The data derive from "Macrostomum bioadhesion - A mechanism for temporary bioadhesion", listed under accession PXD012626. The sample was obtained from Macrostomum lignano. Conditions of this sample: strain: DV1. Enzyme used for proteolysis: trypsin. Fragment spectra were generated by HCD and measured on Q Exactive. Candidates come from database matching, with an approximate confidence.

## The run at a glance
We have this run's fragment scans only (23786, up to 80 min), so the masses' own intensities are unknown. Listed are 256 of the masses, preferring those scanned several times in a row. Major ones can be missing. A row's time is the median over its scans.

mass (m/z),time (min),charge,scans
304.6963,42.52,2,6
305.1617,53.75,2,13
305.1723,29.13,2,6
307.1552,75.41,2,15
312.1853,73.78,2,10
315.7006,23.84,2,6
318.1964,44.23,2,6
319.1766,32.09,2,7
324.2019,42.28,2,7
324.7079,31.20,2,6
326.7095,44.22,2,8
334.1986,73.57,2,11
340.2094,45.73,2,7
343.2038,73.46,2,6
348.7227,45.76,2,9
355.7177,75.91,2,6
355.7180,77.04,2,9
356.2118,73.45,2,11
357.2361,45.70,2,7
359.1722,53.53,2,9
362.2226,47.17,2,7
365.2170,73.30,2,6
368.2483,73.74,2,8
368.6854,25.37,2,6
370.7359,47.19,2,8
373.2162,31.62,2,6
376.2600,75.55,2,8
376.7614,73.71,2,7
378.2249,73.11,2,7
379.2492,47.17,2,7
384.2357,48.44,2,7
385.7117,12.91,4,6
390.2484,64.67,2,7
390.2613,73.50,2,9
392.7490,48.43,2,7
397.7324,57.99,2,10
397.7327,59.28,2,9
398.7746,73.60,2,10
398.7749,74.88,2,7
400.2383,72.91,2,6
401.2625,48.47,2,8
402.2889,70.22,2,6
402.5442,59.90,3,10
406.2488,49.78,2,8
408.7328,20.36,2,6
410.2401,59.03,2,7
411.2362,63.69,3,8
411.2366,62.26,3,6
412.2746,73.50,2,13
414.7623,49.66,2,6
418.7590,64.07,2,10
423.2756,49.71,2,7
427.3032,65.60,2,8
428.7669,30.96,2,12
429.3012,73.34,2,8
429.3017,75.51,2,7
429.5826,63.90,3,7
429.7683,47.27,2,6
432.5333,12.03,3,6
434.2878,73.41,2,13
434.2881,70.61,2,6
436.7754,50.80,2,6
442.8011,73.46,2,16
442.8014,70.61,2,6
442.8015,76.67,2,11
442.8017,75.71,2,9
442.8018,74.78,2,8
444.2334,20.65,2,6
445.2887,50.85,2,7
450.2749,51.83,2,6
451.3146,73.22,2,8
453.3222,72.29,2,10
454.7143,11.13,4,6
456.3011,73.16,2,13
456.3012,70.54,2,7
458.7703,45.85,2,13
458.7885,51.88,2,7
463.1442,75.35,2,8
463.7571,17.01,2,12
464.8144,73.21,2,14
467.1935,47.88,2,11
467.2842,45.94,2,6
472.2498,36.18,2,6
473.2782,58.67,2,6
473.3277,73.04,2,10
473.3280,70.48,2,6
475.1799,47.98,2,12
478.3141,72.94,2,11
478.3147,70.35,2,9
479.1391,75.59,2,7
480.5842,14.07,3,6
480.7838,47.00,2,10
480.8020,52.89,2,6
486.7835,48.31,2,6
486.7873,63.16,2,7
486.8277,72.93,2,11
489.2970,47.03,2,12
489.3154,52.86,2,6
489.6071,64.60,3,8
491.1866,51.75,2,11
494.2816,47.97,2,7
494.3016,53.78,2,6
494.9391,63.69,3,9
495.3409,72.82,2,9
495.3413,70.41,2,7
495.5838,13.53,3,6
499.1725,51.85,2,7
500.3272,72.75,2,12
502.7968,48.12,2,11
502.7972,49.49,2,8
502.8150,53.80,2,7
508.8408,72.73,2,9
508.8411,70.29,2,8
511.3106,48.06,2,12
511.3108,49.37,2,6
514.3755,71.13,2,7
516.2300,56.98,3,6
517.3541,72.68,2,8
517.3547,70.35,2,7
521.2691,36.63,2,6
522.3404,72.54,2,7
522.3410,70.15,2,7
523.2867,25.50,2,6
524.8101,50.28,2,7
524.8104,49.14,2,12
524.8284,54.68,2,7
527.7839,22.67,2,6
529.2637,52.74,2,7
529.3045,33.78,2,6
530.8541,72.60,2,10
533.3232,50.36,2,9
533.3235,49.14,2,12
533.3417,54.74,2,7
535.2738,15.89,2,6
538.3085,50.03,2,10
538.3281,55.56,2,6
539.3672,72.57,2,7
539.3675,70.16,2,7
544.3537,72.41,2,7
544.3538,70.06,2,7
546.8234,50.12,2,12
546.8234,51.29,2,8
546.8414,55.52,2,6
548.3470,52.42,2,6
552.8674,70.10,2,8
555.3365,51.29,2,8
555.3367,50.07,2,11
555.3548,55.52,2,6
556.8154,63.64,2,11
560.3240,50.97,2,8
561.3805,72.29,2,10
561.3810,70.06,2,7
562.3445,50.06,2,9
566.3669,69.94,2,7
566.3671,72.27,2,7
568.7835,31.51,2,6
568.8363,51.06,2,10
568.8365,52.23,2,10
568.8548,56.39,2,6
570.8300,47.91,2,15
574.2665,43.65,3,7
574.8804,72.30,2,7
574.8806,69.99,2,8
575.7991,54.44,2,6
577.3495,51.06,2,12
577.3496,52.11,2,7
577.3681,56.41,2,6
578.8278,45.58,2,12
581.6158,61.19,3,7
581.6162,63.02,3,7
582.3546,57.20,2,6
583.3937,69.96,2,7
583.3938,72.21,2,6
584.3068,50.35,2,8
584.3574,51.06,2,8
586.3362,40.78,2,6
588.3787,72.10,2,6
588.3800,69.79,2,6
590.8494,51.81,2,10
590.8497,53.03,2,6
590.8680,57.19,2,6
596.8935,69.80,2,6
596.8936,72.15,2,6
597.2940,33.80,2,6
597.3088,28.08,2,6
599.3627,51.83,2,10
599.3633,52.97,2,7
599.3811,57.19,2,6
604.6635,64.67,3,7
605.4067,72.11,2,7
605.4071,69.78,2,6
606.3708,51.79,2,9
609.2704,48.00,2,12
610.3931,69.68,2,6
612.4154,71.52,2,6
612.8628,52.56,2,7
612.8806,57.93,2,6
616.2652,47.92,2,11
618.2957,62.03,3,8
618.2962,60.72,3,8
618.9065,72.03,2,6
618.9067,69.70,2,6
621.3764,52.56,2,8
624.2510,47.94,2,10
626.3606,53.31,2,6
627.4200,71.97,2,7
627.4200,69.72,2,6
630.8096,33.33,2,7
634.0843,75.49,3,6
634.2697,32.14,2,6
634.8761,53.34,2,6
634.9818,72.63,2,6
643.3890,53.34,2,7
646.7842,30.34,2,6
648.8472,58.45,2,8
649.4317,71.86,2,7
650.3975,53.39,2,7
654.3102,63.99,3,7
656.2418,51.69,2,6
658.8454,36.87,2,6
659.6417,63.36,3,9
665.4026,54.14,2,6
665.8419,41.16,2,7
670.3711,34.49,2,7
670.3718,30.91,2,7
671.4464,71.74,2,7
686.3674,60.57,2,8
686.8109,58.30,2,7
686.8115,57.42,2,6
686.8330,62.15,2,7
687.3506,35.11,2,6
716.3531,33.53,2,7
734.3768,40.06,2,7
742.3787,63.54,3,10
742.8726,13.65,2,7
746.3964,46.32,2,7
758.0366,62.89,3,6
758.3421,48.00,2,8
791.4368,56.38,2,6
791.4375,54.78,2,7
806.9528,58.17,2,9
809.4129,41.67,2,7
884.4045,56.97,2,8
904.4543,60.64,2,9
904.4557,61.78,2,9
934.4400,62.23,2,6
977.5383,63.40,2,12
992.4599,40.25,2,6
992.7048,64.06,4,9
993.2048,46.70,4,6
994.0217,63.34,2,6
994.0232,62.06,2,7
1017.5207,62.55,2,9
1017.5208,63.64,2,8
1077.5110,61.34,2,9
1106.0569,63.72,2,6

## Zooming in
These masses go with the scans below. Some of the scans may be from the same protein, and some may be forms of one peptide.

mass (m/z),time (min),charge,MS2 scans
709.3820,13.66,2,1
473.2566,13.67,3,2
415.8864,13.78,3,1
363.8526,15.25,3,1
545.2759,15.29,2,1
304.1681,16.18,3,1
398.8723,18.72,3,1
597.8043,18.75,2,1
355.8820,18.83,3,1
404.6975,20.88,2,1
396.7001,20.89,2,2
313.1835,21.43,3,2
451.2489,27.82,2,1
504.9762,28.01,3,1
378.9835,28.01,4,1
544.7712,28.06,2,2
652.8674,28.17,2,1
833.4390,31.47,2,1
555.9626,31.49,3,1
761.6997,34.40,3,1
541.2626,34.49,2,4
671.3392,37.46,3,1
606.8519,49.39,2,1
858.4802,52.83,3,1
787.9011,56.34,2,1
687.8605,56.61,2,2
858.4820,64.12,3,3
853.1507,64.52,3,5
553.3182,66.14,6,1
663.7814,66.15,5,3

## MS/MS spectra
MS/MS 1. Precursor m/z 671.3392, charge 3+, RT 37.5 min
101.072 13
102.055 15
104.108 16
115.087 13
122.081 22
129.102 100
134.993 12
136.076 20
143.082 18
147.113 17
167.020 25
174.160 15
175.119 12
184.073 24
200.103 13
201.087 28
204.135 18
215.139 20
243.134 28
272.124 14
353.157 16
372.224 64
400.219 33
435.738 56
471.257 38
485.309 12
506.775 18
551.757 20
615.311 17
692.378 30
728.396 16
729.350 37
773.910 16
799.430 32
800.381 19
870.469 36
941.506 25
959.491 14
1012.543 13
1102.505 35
Fragment annotation:
147.113	y1
204.135	y2
372.224	y4
729.350	y8
615.311	b5
728.396	b6
799.430	b7
400.219	b7(2+)
870.469	b8
435.738	b8(2+)
941.506	b9
471.257	b9(2+)
1012.543	b10
506.775	b10(2+)
129.102	y1-H2O
115.087	internal AA-CO
143.082	internal AA
200.103	internal AAG
201.087	internal AE
215.139	internal IE-CO
243.134	internal IE
272.124	internal AAE
101.072	imm(Q)
102.055	imm(E)
Plausible peptides: {"RIETDLAAAAEAAGGDQPAGK": "secure"}
Source protein: Calcyclin-binding protein (A0A1I8IF87)

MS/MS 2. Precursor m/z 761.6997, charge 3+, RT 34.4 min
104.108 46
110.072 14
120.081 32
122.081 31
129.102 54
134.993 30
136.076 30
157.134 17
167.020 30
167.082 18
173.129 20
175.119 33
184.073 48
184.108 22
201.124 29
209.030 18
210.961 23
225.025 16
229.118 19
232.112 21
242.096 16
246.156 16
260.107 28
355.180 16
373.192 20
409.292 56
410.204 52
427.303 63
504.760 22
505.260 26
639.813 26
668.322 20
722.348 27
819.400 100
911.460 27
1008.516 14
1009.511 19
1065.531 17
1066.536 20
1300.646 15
Fragment annotation:
175.119	y1
246.156	y2
722.348	y6
819.400	y7
410.204	y7(2+)
260.107	b2
373.192	b3
242.096	b2-H2O
355.180	b3-H2O
232.112	a2
136.076	imm(Y)
Plausible peptides: {"QMIIGVNKM[Oxidation]DSTEPPYSEAR isolated at M+1": "probable"}
Source protein: Elongation factor 1-alpha (A0A1I8GGZ6)

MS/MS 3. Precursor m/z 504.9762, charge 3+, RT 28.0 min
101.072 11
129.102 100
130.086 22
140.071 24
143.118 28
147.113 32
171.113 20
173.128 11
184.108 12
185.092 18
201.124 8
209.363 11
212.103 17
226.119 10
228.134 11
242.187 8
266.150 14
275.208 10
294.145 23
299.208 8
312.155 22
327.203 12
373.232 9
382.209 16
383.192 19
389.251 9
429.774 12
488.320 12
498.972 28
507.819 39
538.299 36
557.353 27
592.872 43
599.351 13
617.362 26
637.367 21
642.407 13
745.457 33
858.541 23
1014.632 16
Fragment annotation:
147.113	y1
275.208	y2
389.251	y3
488.320	y4
617.362	y5
745.457	y6
373.232	y6(2+)
858.541	y7
429.774	y7(2+)
1014.632	y9
507.819	y9(2+)
557.353	y10(2+)
592.872	y11(2+)
642.407	y12(2+)
129.102	y1-H2O
130.086	y1-NH3
599.351	y5-H2O
212.103	b2-H2O
312.155	b3-NH3
382.209	b4-H2O
383.192	b4-NH3
538.299	b6-H2O
637.367	b7-H2O
101.072	a1
498.972	prec-H2O(3+)
143.118	internal VA-CO
171.113	internal VA
173.128	internal TV-CO
201.124	internal TV
228.134	internal AVG
242.187	internal IK
327.203	internal VAVG
Plausible peptides: {"QTVAVGVIKEVNKK": "secure"}
Source protein: Elongation factor 1-alpha (A0A1I8GGZ6)

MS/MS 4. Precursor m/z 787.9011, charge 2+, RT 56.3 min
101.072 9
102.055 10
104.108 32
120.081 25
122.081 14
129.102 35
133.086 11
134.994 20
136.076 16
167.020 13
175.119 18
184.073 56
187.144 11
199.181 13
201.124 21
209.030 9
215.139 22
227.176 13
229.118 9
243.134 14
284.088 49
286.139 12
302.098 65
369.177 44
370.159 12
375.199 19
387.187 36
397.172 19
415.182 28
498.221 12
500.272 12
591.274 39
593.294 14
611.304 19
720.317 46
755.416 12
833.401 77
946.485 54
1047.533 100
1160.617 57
Fragment annotation:
375.199	y3
591.274	y5
720.317	y6
833.401	y7
946.485	y8
1047.533	y9
1160.617	y10
302.098	b3
415.182	b4
284.088	b3-H2O
397.172	b4-H2O
611.304	b6-H2O
102.055	a1
387.187	a4
187.144	internal LT-CO
199.181	internal IL-CO
201.124	internal DI-CO
215.139	internal LT
227.176	internal IL
229.118	internal DI
243.134	internal LE
286.139	internal GDI
Plausible peptides: {"EGDILTLLESEREA": "secure"}
Source protein: Small ribosomal subunit protein eS28 (BOX15_Mlig002195g1, A0A267FGU5)

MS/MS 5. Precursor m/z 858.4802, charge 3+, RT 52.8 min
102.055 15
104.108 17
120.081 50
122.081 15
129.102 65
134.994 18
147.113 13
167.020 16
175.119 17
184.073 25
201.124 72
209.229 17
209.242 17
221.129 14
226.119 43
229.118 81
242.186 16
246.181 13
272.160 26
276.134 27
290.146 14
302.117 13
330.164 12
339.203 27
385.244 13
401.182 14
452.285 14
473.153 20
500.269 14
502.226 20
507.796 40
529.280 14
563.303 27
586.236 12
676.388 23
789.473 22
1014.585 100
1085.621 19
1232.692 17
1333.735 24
Fragment annotation:
147.113	y1
246.181	y2
563.303	y5
676.388	y6
789.473	y7
1014.585	y9
507.796	y9(2+)
1085.621	y10
1232.692	y11
1333.735	y12
229.118	b2
330.164	b3
500.269	b5
129.102	y1-H2O
201.124	a2
226.119	internal PQ
242.186	internal LK
272.160	internal TGI
302.117	internal PGM[Oxidation]
339.203	internal PQI
385.244	internal TGIL
452.285	internal PQIL
102.055	imm(E)
120.081	imm(F)
Plausible peptides: {"VETGILKPGM[Oxidation]VVTFAPQILSTEVK": "secure"}
Source protein: Elongation factor 1-alpha (A0A1I8GGZ6)

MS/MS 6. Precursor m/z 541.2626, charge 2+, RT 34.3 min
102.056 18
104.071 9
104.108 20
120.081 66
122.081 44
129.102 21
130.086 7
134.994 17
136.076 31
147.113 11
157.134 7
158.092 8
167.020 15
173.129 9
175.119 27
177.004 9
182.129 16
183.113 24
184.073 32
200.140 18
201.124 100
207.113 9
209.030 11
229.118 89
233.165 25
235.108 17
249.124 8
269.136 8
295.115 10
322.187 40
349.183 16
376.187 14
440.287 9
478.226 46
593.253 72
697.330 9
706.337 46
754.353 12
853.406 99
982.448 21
Fragment annotation:
175.119	y1
349.183	y3
478.226	y4
593.253	y5
706.337	y6
853.406	y7
982.448	y8
229.118	b2
376.187	b3
158.092	y1-NH3
201.124	a2
102.056	imm(E)
120.081	imm(F)
Plausible peptides: {"VEFLDESSR": "uncertain", "VEFIDESSR": "uncertain"}
I/L variants: identical fragment masses.
Source protein: Small ribosomal subunit protein eS28 (BOX15_Mlig002195g1, A0A267FGU5)

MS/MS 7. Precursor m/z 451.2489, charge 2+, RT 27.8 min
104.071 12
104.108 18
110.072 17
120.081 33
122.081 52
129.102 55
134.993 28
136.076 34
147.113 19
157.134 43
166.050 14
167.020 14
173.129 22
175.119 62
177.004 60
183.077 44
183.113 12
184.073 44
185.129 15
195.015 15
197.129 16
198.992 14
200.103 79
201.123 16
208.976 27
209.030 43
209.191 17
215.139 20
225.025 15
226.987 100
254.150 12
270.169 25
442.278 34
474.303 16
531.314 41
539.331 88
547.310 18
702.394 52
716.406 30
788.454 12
Fragment annotation:
175.119	y1
442.278	y4
539.331	y5
270.169	y5(2+)
702.394	y6
200.103	b2
183.077	b2-NH3
136.076	imm(Y)
Plausible peptides: {"AQYPPLGR": "secure"}
Source protein: Elongation factor 1-alpha (A0A1I8GGZ6)

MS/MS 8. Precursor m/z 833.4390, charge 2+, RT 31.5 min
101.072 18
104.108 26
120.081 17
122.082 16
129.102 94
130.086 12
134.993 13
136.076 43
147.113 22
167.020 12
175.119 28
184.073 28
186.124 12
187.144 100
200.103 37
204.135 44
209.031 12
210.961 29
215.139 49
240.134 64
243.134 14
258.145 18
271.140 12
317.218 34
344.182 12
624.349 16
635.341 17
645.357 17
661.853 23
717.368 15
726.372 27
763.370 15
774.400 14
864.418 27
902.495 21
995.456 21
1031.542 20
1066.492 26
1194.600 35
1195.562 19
Fragment annotation:
147.113	y1
204.135	y2
317.218	y3
645.357	y6
774.400	y7
902.495	y8
1031.542	y9
1194.600	y10
661.853	y11(2+)
726.372	y12(2+)
215.139	b2
344.182	b3
635.341	b5
129.102	y1-H2O
130.086	y1-NH3
186.124	y2-H2O
717.368	y12-H2O(2+)
187.144	a2
200.103	internal AQ
240.134	internal EK-H2O
243.134	internal IE
258.145	internal EK
101.072	imm(Q)
136.076	imm(Y)
Plausible peptides: {"TIEKYEKEAQELGK": "secure"}
Source protein: Elongation factor 1-alpha (A0A1I8GGZ6)

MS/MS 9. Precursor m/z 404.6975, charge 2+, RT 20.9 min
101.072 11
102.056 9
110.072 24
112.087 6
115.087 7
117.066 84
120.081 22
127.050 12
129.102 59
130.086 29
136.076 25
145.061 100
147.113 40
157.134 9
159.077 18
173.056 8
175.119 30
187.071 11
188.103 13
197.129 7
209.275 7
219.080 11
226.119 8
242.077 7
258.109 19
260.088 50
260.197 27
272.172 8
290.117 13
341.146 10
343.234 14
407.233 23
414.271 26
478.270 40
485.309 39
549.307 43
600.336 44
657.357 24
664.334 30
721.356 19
Fragment annotation:
147.113	y1
260.197	y2
407.233	y3
478.270	y4
549.307	y5
664.334	y6
721.356	y7
145.061	b2
260.088	b3
129.102	y1-H2O
130.086	y1-NH3
343.234	y3-CH4SO
414.271	y4-CH4SO
485.309	y5-CH4SO
600.336	y6-CH4SO
657.357	y7-CH4SO
127.050	b2-H2O
242.077	b3-H2O
117.066	a2
159.077	internal DA-CO
173.056	internal GD
187.071	internal DA
219.080	internal AM[Oxidation]
258.109	internal DAA
290.117	internal AAM[Oxidation]
Plausible peptides: {"SGDAAM[Oxidation]IK": "secure"}
Source protein: Elongation factor 1-alpha (A0A1I8GGZ6)

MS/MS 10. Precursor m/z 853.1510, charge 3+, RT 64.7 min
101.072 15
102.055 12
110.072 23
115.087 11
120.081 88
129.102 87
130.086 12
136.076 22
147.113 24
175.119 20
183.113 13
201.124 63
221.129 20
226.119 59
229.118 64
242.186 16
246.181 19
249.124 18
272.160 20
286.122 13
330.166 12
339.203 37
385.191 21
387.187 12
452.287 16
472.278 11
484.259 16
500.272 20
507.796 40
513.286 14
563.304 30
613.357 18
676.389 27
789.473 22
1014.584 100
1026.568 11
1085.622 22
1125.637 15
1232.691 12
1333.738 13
Relative to scan 5, the neutral mass is about 15.99 Da lighter. Recurring here: that scan's y5, y6, y7, y9, y9(2+), y10, y11 and y12.
Fragment annotation:
147.113	y1
246.181	y2
563.304	y5
676.389	y6
789.473	y7
1014.584	y9
507.796	y9(2+)
1085.622	y10
1232.691	y11
1333.738	y12
229.118	b2
330.166	b3
387.187	b4
500.272	b5
613.357	b6
1026.568	b10
1125.637	b11
129.102	y1-H2O
130.086	y1-NH3
201.124	a2
472.278	a5
221.129	internal TF-CO
226.119	internal PQ
242.186	internal LK
249.124	internal TF
272.160	internal TGI
286.122	internal PGM
339.203	internal PQI
385.191	internal PGMV
452.287	internal PQIL
484.259	internal PGMVV
101.072	imm(Q)
102.055	imm(E)
120.081	imm(F)
Plausible peptides: {"VETGILKPGMVVTFAPQILSTEVK": "secure"}
Source protein: Elongation factor 1-alpha (A0A1I8GGZ6)

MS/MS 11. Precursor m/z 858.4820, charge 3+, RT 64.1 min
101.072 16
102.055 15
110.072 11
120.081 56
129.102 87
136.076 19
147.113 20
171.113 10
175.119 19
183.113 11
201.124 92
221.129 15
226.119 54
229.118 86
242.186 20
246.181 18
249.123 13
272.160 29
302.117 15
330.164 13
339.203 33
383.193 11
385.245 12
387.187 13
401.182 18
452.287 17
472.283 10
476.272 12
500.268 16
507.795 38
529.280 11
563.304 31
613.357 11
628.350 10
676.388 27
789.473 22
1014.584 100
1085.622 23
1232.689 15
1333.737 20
Same precursor as scan 5, but 11 min later. The peaks in common include scan 5's y5, y6, y7, y9, y9(2+), y10, y11 and y12.
Fragment annotation:
147.113	y1
246.181	y2
476.272	y4
563.304	y5
676.388	y6
789.473	y7
1014.584	y9
507.795	y9(2+)
1085.622	y10
1232.689	y11
1333.737	y12
229.118	b2
330.164	b3
387.187	b4
500.268	b5
613.357	b6
129.102	y1-H2O
201.124	a2
171.113	internal GI
221.129	internal TF-CO
226.119	internal PQ
242.186	internal LK
249.123	internal TF
272.160	internal TGI
302.117	internal PGM[Oxidation]
339.203	internal PQI
385.245	internal TGIL
452.287	internal PQIL
101.072	imm(Q)
102.055	imm(E)
120.081	imm(F)
Plausible peptides: {"VETGILKPGM[Oxidation]VVTFAPQILSTEVK": "secure"}
Source protein: Elongation factor 1-alpha (A0A1I8GGZ6)

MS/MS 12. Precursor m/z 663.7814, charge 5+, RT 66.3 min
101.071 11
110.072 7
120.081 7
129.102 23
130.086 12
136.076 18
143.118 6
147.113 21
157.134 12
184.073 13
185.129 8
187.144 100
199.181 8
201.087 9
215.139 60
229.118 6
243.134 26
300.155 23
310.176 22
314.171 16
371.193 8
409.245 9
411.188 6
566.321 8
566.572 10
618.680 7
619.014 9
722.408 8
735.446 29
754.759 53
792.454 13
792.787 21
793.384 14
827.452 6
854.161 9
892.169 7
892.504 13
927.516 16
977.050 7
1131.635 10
Fragment annotation:
147.113	y1
310.176	y2
409.245	y3
735.446	y12(2+)
722.408	y18(3+)
754.759	y19(3+)
792.454	y20(3+)
892.169	y23(3+)
215.139	b2
827.452	b8
129.102	y1-H2O
130.086	y1-NH3
187.144	a2
157.134	internal AL-CO
185.129	internal AL
201.087	internal EA
229.118	internal LD
243.134	internal IE
300.155	internal ALD
314.171	internal IEA
371.193	internal ALDA
101.071	imm(Q)
136.076	imm(Y)
792.787	y20(3+) isotope
892.504	y23(3+) isotope
Plausible peptides: {"TLIEALDAIIPPERPTDKPLRLPLQDVYK": "probable"}
Source protein: Elongation factor 1-alpha (A0A1I8GGZ6)

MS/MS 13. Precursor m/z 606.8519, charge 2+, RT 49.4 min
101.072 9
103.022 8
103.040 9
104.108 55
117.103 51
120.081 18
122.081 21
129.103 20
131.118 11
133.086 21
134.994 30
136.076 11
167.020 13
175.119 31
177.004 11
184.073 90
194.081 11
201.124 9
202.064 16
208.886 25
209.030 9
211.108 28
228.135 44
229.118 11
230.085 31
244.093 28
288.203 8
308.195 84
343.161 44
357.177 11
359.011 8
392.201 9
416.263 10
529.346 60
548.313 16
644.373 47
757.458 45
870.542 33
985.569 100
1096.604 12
Fragment annotation:
175.119	y1
288.203	y2
416.263	y3
529.346	y4
644.373	y5
757.458	y6
870.542	y7
985.569	y8
228.135	b2
343.161	b3
1096.604	y9-NH3
548.313	y9-H2O(2+)
211.108	b2-NH3
201.124	internal DL-CO
229.118	internal DL
244.093	internal QD
357.177	internal QDL
101.072	imm(Q)
Plausible peptides: {"VQDLLDLQIR": "secure"}
Source protein: Calcyclin-binding protein (A0A1I8IF87)

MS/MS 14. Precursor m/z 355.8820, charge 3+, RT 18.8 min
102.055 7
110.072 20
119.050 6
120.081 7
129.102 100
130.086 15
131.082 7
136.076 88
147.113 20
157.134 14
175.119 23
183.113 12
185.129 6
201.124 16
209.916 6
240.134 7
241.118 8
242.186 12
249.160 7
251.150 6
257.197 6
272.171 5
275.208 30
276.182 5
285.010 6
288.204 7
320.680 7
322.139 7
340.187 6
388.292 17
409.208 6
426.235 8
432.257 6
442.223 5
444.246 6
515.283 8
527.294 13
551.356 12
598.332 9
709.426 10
Fragment annotation:
147.113	y1
275.208	y2
388.292	y3
551.356	y4
276.182	y4(2+)
709.426	y6
444.246	b4
515.283	b5
129.102	y1-H2O
130.086	y1-NH3
257.197	y2-H2O
240.134	b2-H2O
241.118	b2-NH3
340.187	b3-NH3
426.235	b4-H2O
242.186	internal IK
322.139	internal SAY
102.055	imm(E)
136.076	imm(Y)
Plausible peptides: {"KEVSAYIKK": "secure"}
Source protein: Elongation factor 1-alpha (A0A1I8GGZ6)

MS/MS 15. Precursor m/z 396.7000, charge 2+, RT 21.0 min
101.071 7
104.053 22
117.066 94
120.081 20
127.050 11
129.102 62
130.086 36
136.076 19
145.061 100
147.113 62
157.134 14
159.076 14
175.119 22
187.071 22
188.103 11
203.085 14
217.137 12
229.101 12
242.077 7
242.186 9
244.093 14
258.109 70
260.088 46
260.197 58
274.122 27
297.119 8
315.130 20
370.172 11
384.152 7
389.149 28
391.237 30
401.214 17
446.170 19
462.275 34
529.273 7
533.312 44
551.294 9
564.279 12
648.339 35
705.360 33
Compared with scan 9, the neutral mass is about 16.00 Da lighter. The peaks in common include scan 9's b2, b3, y1 and y2. Moved by the same mass: scan 9's y3 to 391.237, y4 to 462.275, y5 to 533.312, y6 to 648.339, y7 to 705.360.
Fragment annotation:
147.113	y1
260.197	y2
391.237	y3
462.275	y4
533.312	y5
648.339	y6
705.360	y7
145.061	b2
260.088	b3
129.102	y1-H2O
130.086	y1-NH3
242.186	y2-H2O
127.050	b2-H2O
242.077	b3-H2O
384.152	b5-H2O
117.066	a2
159.076	internal DA-CO
187.071	internal DA
203.085	internal AM
244.093	internal GDA
258.109	internal DAA
274.122	internal AAM
315.130	internal GDAA
389.149	internal DAAM
104.053	imm(M)
Plausible peptides: {"SGDAAMIK": "secure"}
Source protein: Elongation factor 1-alpha (A0A1I8GGZ6)

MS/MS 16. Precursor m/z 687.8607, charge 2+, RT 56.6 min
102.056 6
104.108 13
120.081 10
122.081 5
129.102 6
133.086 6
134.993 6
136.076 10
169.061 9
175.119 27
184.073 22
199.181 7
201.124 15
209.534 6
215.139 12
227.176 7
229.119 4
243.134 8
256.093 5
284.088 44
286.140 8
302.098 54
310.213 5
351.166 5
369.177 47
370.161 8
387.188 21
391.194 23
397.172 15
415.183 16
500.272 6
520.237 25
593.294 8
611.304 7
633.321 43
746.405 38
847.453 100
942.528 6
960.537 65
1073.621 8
Relative to scan 4, the neutral mass is about 200.08 Da lighter. Recurring here: scan 4's b3 and b4. Moved by the same mass: that scan's y3 to 175.119 (y1 here), y5 to 391.194 (y3 here), y6 to 520.237 (y4 here), y7 to 633.321 (y5 here), y8 to 746.405 (y6 here).
Fragment annotation:
175.119	y1
391.194	y3
520.237	y4
633.321	y5
746.405	y6
847.453	y7
960.537	y8
1073.621	y9
302.098	b3
415.183	b4
942.528	y8-H2O
169.061	b2-H2O
284.088	b3-H2O
397.172	b4-H2O
611.304	b6-H2O
102.056	a1
387.188	a4
199.181	internal IL-CO
201.124	internal DI-CO
215.139	internal LT
227.176	internal IL
229.119	internal DI
243.134	internal LE
286.140	internal GDI
Plausible peptides: {"EGDILTLLESER": "secure"}
Source protein: Small ribosomal subunit protein eS28 (BOX15_Mlig002195g1, A0A267FGU5)

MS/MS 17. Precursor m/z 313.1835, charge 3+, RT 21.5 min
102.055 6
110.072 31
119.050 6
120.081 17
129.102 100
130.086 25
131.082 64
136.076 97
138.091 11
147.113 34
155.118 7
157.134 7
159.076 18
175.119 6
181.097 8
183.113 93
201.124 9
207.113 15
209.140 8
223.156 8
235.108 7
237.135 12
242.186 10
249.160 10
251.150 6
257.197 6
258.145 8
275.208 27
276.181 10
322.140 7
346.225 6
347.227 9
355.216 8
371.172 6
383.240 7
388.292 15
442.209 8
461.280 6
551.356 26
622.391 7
Compared with scan 14, this peptide measures about 128.10 Da lighter. The peaks in common include that scan's y1, y2, y3, y4 and y4(2+).
Fragment annotation:
147.113	y1
275.208	y2
388.292	y3
551.356	y4
276.181	y4(2+)
622.391	y5
355.216	y6(2+)
129.102	y1-H2O
130.086	y1-NH3
257.197	y2-H2O
102.055	a1
201.124	a2
258.145	internal VSA
322.140	internal SAY
136.076	imm(Y)
Plausible peptides: {"EVSAYIKK": "secure"}
Source protein: Elongation factor 1-alpha (A0A1I8GGZ6)

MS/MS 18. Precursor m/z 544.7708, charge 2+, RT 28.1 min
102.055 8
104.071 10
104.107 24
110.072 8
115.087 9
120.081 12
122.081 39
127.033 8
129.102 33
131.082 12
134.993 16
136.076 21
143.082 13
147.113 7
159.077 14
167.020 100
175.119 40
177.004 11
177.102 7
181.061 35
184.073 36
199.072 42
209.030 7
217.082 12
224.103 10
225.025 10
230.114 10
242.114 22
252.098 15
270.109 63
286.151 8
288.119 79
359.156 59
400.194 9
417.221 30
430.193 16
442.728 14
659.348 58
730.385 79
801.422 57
Fragment annotation:
175.119	y1
417.221	y3
659.348	y5
730.385	y6
801.422	y7
217.082	b2
288.119	b3
359.156	b4
430.193	b5
286.151	y2-NH3
400.194	y3-NH3
199.072	b2-H2O
270.109	b3-H2O
102.055	a1
115.087	internal AA-CO
131.082	internal SA-CO
143.082	internal AA
159.077	internal SA
230.114	internal SAA
Plausible peptides: {"[Acetyl]-SSAAALENQR": "secure"}
Source protein: Calcyclin-binding protein (A0A1I8IF87)

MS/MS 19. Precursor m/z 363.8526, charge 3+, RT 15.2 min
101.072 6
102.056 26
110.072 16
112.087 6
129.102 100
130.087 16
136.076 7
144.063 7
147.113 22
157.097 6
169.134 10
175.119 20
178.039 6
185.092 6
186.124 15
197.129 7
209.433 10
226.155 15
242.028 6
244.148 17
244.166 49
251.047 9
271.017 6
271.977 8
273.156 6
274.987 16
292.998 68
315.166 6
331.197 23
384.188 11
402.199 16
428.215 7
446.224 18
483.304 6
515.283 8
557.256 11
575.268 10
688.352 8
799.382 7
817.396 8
Fragment annotation:
147.113	y1
244.166	y2
331.197	y3
446.224	y4
575.268	y5
688.352	y6
817.396	y7
273.156	b3
402.199	b4
515.283	b5
129.102	y1-H2O
130.087	y1-NH3
226.155	y2-H2O
157.097	y3-H2O(2+)
428.215	y4-H2O
557.256	y5-H2O
799.382	y7-H2O
384.188	b4-H2O
315.166	internal GKE
102.056	imm(E)
Plausible peptides: {"SGKELEDSPK": "secure"}
Source protein: Elongation factor 1-alpha (A0A1I8GGZ6)

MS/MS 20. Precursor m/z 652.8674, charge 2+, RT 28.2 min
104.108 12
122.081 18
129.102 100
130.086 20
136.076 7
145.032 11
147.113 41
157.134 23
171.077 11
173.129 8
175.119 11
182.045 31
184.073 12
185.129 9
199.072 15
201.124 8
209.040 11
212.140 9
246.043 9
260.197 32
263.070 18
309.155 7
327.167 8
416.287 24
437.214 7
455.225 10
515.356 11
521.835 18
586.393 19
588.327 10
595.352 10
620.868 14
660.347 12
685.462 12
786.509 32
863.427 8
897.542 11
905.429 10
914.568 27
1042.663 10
Fragment annotation:
147.113	y1
260.197	y2
416.287	y4
515.356	y5
586.393	y6
685.462	y7
786.509	y8
914.568	y9
1042.663	y10
521.835	y10(2+)
595.352	y11(2+)
263.070	b2
129.102	y1-H2O
130.086	y1-NH3
897.542	y9-NH3
199.072	b2-CH4SO
327.167	b3-CH4SO
455.225	b4-CH4SO
620.868	prec-CH4SO(2+)
173.129	internal TV-CO
201.124	internal TV
Plausible peptides: {"DM[Oxidation]KQTVAVGVIK": "secure"}
Source protein: Elongation factor 1-alpha (A0A1I8GGZ6)

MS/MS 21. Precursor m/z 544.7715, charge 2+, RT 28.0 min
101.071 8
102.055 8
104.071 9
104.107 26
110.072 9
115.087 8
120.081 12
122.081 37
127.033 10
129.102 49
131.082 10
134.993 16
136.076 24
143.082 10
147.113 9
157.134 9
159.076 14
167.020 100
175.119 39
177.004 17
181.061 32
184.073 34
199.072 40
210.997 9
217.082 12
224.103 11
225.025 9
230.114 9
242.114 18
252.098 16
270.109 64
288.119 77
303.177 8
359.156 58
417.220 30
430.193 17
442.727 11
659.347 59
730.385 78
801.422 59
Same precursor as scan 18 and at about the same time. Recurring here: scan 18's b3, b4, b5, y1, y3, y5, y6 and y7.
Fragment annotation:
175.119	y1
303.177	y2
417.220	y3
659.347	y5
730.385	y6
801.422	y7
217.082	b2
288.119	b3
359.156	b4
430.193	b5
199.072	b2-H2O
270.109	b3-H2O
102.055	a1
115.087	internal AA-CO
131.082	internal SA-CO
143.082	internal AA
159.076	internal SA
230.114	internal SAA
101.071	imm(Q)
Plausible peptides: {"[Acetyl]-SSAAALENQR": "secure"}
Source protein: Calcyclin-binding protein (A0A1I8IF87)

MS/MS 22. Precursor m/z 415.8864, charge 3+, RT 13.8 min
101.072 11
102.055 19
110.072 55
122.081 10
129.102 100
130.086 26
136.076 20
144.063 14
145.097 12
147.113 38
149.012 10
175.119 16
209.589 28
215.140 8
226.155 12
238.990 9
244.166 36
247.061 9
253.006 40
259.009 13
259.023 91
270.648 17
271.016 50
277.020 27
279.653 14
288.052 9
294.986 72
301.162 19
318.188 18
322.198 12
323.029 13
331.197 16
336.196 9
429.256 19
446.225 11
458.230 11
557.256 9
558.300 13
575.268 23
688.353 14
Against scan 19, the neutral mass is about 156.10 Da heavier. Shared peaks include that scan's y1, y2, y3, y4, y5 and y6. Shifted by that mass: scan 19's b3 to 429.256 (b4 here), b4 to 558.300 (b5 here).
Fragment annotation:
147.113	y1
244.166	y2
331.197	y3
446.225	y4
575.268	y5
688.353	y6
301.162	b3
429.256	b4
558.300	b5
279.653	b5(2+)
336.196	b6(2+)
458.230	b8(2+)
129.102	y1-H2O
130.086	y1-NH3
226.155	y2-H2O
557.256	y5-H2O
270.648	b5-H2O(2+)
102.055	imm(E)
Plausible peptides: {"RSGKELEDSPK": "secure"}
Source protein: Elongation factor 1-alpha (A0A1I8GGZ6)

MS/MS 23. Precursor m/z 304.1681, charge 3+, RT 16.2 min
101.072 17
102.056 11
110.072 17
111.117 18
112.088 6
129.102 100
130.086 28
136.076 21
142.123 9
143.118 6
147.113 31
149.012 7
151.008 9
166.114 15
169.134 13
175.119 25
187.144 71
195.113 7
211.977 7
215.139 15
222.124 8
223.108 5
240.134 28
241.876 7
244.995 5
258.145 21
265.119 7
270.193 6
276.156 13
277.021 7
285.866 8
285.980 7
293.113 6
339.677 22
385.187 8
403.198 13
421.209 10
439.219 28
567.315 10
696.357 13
Relative to scan 8, this peptide measures about 755.38 Da lighter. Shared peaks include scan 8's b2 and y1. Shifted by that mass: scan 8's y9 to 276.156 (y2 here), y10 to 439.219 (y3 here).
Fragment annotation:
147.113	y1
276.156	y2
439.219	y3
567.315	y4
696.357	y5
215.139	b2
129.102	y1-H2O
130.086	y1-NH3
258.145	y2-H2O
421.209	y3-H2O
339.677	y5-H2O(2+)
187.144	a2
265.119	internal YE-CO
293.113	internal YE
102.056	imm(E)
136.076	imm(Y)
Plausible peptides: {"TIEKYEK": "secure"}
Source protein: Elongation factor 1-alpha (A0A1I8GGZ6)

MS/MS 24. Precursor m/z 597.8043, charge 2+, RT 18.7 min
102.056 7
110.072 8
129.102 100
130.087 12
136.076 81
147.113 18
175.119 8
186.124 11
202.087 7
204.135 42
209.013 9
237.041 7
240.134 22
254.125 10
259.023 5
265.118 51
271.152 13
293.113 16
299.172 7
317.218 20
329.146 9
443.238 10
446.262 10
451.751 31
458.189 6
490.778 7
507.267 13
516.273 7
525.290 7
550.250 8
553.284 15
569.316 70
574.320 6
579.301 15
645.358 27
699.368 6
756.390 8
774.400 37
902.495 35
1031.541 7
Against scan 8, this peptide measures about 471.27 Da lighter. The peaks in common include that scan's y1, y2, y3, y6, y7, y8 and y9.
Fragment annotation:
147.113	y1
204.135	y2
317.218	y3
446.262	y4
574.320	y5
645.358	y6
774.400	y7
902.495	y8
451.751	y8(2+)
1031.541	y9
516.273	y9(2+)
293.113	b2
550.250	b4
129.102	y1-H2O
130.087	y1-NH3
186.124	y2-H2O
756.390	y7-H2O
443.238	y8-NH3(2+)
507.267	y9-H2O(2+)
265.118	a2
329.146	internal EAQ
458.189	internal EAQE
102.056	imm(E)
136.076	imm(Y)
Plausible peptides: {"YEKEAQELGK": "secure"}
Source protein: Elongation factor 1-alpha (A0A1I8GGZ6)

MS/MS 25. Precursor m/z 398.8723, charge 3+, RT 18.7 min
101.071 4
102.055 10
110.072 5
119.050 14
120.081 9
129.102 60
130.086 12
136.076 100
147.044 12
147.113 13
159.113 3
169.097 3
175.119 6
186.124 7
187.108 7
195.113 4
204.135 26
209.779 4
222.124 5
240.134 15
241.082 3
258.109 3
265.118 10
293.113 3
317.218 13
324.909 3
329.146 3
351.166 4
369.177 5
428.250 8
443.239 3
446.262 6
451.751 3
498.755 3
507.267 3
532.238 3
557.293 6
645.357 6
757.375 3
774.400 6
The same neutral mass as scan 24, in a different charge state and at about the same time. Recurring here: scan 24's b2, y1, y2, y3, y4, y6, y7 and y8(2+).
Fragment annotation:
147.113	y1
204.135	y2
317.218	y3
159.113	y3(2+)
446.262	y4
645.357	y6
774.400	y7
451.751	y8(2+)
293.113	b2
129.102	y1-H2O
130.086	y1-NH3
186.124	y2-H2O
187.108	y2-NH3
428.250	y4-H2O
557.293	y5-NH3
757.375	y7-NH3
443.239	y8-NH3(2+)
507.267	y9-H2O(2+)
532.238	b4-H2O
265.118	a2
258.109	internal QE
329.146	internal EAQ
101.071	imm(Q)
102.055	imm(E)
136.076	imm(Y)
Plausible peptides: {"YEKEAQELGK": "secure"}
Source protein: Elongation factor 1-alpha (A0A1I8GGZ6)

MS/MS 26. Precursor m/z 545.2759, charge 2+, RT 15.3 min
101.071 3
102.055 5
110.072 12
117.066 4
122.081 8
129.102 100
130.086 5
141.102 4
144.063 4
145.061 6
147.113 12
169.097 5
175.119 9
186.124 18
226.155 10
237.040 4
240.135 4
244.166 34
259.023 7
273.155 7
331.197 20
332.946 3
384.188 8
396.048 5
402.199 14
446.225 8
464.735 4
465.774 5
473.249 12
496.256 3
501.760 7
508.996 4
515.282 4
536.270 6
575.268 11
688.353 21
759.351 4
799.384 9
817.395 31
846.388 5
The same neutral mass as scan 19, in a different charge state and at about the same time. Shared peaks include that scan's b5, y1, y2, y3, y4, y5, y6 and y7.
Fragment annotation:
147.113	y1
244.166	y2
331.197	y3
446.225	y4
575.268	y5
688.353	y6
817.395	y7
473.249	y8(2+)
501.760	y9(2+)
145.061	b2
273.155	b3
402.199	b4
515.282	b5
759.351	b7
846.388	b8
129.102	y1-H2O
130.086	y1-NH3
226.155	y2-H2O
799.384	y7-H2O
464.735	y8-NH3(2+)
384.188	b4-H2O
117.066	a2
536.270	prec-H2O(2+)
186.124	internal GK
102.055	imm(E)
Plausible peptides: {"SGKELEDSPK": "secure"}
Source protein: Elongation factor 1-alpha (A0A1I8GGZ6)

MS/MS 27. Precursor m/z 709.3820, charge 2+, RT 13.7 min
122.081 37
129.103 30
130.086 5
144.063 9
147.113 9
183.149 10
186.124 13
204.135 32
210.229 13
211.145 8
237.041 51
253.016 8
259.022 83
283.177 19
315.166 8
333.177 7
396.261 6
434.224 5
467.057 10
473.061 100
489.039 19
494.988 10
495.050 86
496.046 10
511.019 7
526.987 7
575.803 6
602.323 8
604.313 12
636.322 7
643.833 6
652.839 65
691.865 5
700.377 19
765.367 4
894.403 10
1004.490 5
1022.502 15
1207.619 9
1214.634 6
Fragment annotation:
147.113	y1
204.135	y2
333.177	y3
434.224	y4
636.322	y6
765.367	y7
894.403	y8
1022.502	y9
575.803	y10(2+)
1207.619	y11
604.313	y11(2+)
652.839	y12(2+)
211.145	b2
396.261	b4
1214.634	b11
129.103	y1-H2O
130.086	y1-NH3
186.124	y2-H2O
315.166	y3-H2O
1004.490	y9-H2O
643.833	y12-H2O(2+)
183.149	a2
700.377	prec-H2O(2+)
283.177	internal PGK
Plausible peptides: {"LPGKKEETTTEGK": "secure"}
Source protein: Elongation factor 1-alpha (A0A1I8GGZ6)

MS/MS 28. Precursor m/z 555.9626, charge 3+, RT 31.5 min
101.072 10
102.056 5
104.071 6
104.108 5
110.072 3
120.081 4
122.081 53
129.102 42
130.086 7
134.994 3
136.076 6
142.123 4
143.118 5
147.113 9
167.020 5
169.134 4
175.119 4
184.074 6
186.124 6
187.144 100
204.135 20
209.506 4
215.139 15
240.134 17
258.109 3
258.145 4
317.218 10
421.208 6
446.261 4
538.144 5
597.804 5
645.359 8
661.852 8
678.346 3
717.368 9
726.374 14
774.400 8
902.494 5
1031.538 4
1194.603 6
The same neutral mass as scan 8, in a different charge state and at about the same time. Shared peaks include that scan's y3, y6, y7, y8, y9, y10, y11(2+) and y12(2+).
Fragment annotation:
147.113	y1
204.135	y2
317.218	y3
446.261	y4
645.359	y6
774.400	y7
902.494	y8
1031.538	y9
1194.603	y10
597.804	y10(2+)
661.852	y11(2+)
726.374	y12(2+)
215.139	b2
129.102	y1-H2O
130.086	y1-NH3
186.124	y2-H2O
717.368	y12-H2O(2+)
187.144	a2
240.134	internal EK-H2O
258.109	internal QE
258.145	internal EK
421.208	internal EKY
101.072	imm(Q)
102.056	imm(E)
136.076	imm(Y)
Plausible peptides: {"TIEKYEKEAQELGK": "secure"}
Source protein: Elongation factor 1-alpha (A0A1I8GGZ6)

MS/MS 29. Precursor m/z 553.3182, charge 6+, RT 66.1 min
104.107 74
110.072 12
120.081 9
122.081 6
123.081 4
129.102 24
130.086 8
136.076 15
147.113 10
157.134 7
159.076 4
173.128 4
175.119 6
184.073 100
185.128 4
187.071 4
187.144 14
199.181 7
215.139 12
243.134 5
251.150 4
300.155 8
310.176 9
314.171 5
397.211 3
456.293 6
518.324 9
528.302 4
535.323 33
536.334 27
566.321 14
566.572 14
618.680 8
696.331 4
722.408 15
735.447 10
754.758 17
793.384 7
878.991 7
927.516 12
Same neutral mass as scan 12, in a different charge state and at about the same time. The peaks in common include that scan's b2, y1, y2, y12(2+), y18(3+) and y19(3+).
Fragment annotation:
147.113	y1
310.176	y2
735.447	y12(2+)
722.408	y18(3+)
754.758	y19(3+)
215.139	b2
528.302	b5
129.102	y1-H2O
130.086	y1-NH3
187.144	a2
300.155	internal ALD
314.171	internal IEA
696.331	internal PERPTD
136.076	imm(Y)
Plausible peptides: {"TLIEALDAIIPPERPTDKPLRLPLQDVYK": "probable"}
Source protein: Elongation factor 1-alpha (A0A1I8GGZ6)

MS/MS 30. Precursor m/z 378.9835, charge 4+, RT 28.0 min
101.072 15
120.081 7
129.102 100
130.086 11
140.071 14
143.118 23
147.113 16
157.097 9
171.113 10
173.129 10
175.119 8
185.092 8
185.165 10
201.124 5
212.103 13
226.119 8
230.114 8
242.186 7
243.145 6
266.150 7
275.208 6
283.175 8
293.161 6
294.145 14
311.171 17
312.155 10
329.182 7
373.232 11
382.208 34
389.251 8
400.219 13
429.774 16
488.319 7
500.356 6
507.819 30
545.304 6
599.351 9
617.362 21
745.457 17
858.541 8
The same neutral mass as scan 3, in a different charge state and at about the same time. The peaks in common include scan 3's y3, y4, y5, y6, y6(2+), y7, y7(2+) and y9(2+).
Fragment annotation:
147.113	y1
275.208	y2
389.251	y3
488.319	y4
617.362	y5
745.457	y6
373.232	y6(2+)
858.541	y7
429.774	y7(2+)
507.819	y9(2+)
230.114	b2
329.182	b3
400.219	b4
129.102	y1-H2O
130.086	y1-NH3
599.351	y5-H2O
212.103	b2-H2O
311.171	b3-H2O
312.155	b3-NH3
382.208	b4-H2O
101.072	a1
143.118	internal VA-CO
157.097	internal VG
171.113	internal VA
173.129	internal TV-CO
201.124	internal TV
242.186	internal IK
243.145	internal NK
Plausible peptides: {"QTVAVGVIKEVNKK": "secure"}
Source protein: Elongation factor 1-alpha (A0A1I8GGZ6)

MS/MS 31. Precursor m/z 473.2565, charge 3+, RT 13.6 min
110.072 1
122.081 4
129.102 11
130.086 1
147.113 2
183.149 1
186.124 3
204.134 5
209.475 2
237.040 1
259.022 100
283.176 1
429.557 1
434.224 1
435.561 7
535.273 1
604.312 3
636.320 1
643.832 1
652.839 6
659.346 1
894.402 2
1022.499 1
Same neutral mass as scan 27, in a different charge state and at about the same time. Recurring here: that scan's y1, y2, y4, y6, y8, y9, y11(2+) and y12(2+).
Fragment annotation:
147.113	y1
204.134	y2
434.224	y4
535.273	y5
636.320	y6
894.402	y8
1022.499	y9
604.312	y11(2+)
652.839	y12(2+)
435.561	y12(3+)
129.102	y1-H2O
130.086	y1-NH3
186.124	y2-H2O
643.832	y12-H2O(2+)
183.149	a2
Plausible peptides: {"LPGKKEETTTEGK": "secure"}
Source protein: Elongation factor 1-alpha (A0A1I8GGZ6)

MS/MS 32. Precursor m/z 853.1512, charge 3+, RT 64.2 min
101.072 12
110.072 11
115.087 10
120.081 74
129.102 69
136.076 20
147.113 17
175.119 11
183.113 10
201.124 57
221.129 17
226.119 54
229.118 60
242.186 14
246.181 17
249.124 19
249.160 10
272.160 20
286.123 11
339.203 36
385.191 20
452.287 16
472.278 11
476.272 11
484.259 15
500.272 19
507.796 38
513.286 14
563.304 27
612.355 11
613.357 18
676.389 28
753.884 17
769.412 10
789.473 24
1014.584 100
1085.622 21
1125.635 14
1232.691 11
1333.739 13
Same precursor as scan 10 and at about the same time. The peaks in common include scan 10's y5, y6, y7, y9, y9(2+), y10, y11 and y12.
Fragment annotation:
147.113	y1
246.181	y2
476.272	y4
563.304	y5
676.389	y6
789.473	y7
1014.584	y9
507.796	y9(2+)
1085.622	y10
1232.691	y11
1333.739	y12
229.118	b2
500.272	b5
613.357	b6
1125.635	b11
129.102	y1-H2O
201.124	a2
472.278	a5
221.129	internal TF-CO
226.119	internal PQ
242.186	internal LK
249.124	internal TF
272.160	internal TGI
286.123	internal PGM
339.203	internal PQI
385.191	internal PGMV
452.287	internal PQIL
484.259	internal PGMVV
101.072	imm(Q)
120.081	imm(F)
Plausible peptides: {"VETGILKPGMVVTFAPQILSTEVK": "secure"}
Source protein: Elongation factor 1-alpha (A0A1I8GGZ6)

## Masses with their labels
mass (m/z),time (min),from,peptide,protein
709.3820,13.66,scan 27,LPGKKEETTTEGK,Elongation factor 1-alpha (A0A1I8GGZ6)
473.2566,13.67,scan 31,LPGKKEETTTEGK,Elongation factor 1-alpha (A0A1I8GGZ6)
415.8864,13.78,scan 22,RSGKELEDSPK,Elongation factor 1-alpha (A0A1I8GGZ6)
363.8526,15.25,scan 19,SGKELEDSPK,Elongation factor 1-alpha (A0A1I8GGZ6)
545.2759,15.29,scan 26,SGKELEDSPK,Elongation factor 1-alpha (A0A1I8GGZ6)
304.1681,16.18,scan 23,TIEKYEK,Elongation factor 1-alpha (A0A1I8GGZ6)
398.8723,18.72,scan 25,YEKEAQELGK,Elongation factor 1-alpha (A0A1I8GGZ6)
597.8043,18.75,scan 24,YEKEAQELGK,Elongation factor 1-alpha (A0A1I8GGZ6)
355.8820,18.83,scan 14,KEVSAYIKK,Elongation factor 1-alpha (A0A1I8GGZ6)
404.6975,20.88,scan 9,SGDAAM[Oxidation]IK,Elongation factor 1-alpha (A0A1I8GGZ6)
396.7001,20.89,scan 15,SGDAAMIK,Elongation factor 1-alpha (A0A1I8GGZ6)
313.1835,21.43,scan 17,EVSAYIKK,Elongation factor 1-alpha (A0A1I8GGZ6)
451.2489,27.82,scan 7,AQYPPLGR,Elongation factor 1-alpha (A0A1I8GGZ6)
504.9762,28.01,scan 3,QTVAVGVIKEVNKK,Elongation factor 1-alpha (A0A1I8GGZ6)
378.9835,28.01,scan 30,QTVAVGVIKEVNKK,Elongation factor 1-alpha (A0A1I8GGZ6)
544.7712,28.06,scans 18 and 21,[Acetyl]-SSAAALENQR,Calcyclin-binding protein (A0A1I8IF87)
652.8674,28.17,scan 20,DM[Oxidation]KQTVAVGVIK,Elongation factor 1-alpha (A0A1I8GGZ6)
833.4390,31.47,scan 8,TIEKYEKEAQELGK,Elongation factor 1-alpha (A0A1I8GGZ6)
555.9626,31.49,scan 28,TIEKYEKEAQELGK,Elongation factor 1-alpha (A0A1I8GGZ6)
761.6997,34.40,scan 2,QMIIGVNKM[Oxidation]DSTEPPYSEAR isolated at M+1,Elongation factor 1-alpha (A0A1I8GGZ6)
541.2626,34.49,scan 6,VEFLDESSR (I or L uncertain),Small ribosomal subunit protein eS28 (A0A267FGU5)
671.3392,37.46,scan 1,RIETDLAAAAEAAGGDQPAGK,Calcyclin-binding protein (A0A1I8IF87)
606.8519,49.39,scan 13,VQDLLDLQIR,Calcyclin-binding protein (A0A1I8IF87)
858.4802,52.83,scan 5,VETGILKPGM[Oxidation]VVTFAPQILSTEVK,Elongation factor 1-alpha (A0A1I8GGZ6)
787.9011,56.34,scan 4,EGDILTLLESEREA,Small ribosomal subunit protein eS28 (A0A267FGU5)
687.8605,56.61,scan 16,EGDILTLLESER,Small ribosomal subunit protein eS28 (A0A267FGU5)
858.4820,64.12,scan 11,VETGILKPGM[Oxidation]VVTFAPQILSTEVK,Elongation factor 1-alpha (A0A1I8GGZ6)
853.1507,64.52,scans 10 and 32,VETGILKPGMVVTFAPQILSTEVK,Elongation factor 1-alpha (A0A1I8GGZ6)
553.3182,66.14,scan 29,TLIEALDAIIPPERPTDKPLRLPLQDVYK,Elongation factor 1-alpha (A0A1I8GGZ6)
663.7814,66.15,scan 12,TLIEALDAIIPPERPTDKPLRLPLQDVYK,Elongation factor 1-alpha (A0A1I8GGZ6)

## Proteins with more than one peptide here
- Scans 1, 13, 18 and 21: 3 peptides of Calcyclin-binding protein (A0A1I8IF87). These scans cover residues 2-11 and 29-59 of its 565 residues.
- Scans 2, 3, 5, 7, 8, 9, 10, 11, 12, 14, 15, 17, 19, 20, 22, 23, 24, 25, 26, 27, 28, 29, 30, 31 and 32: 15 peptides of Elongation factor 1-alpha (A0A1I8GGZ6). These scans cover residues 39-52, 148-167, 173-181, 221-262, 274-297, 389-399, 403-410, 423-430 and 435-451 of its 961 residues.
- Scans 4, 6 and 16: 3 peptides of Small ribosomal subunit protein eS28 (BOX15_Mlig002195g1, A0A267FGU5). These scans cover residues 34-42 and 54-67 of its 71 residues.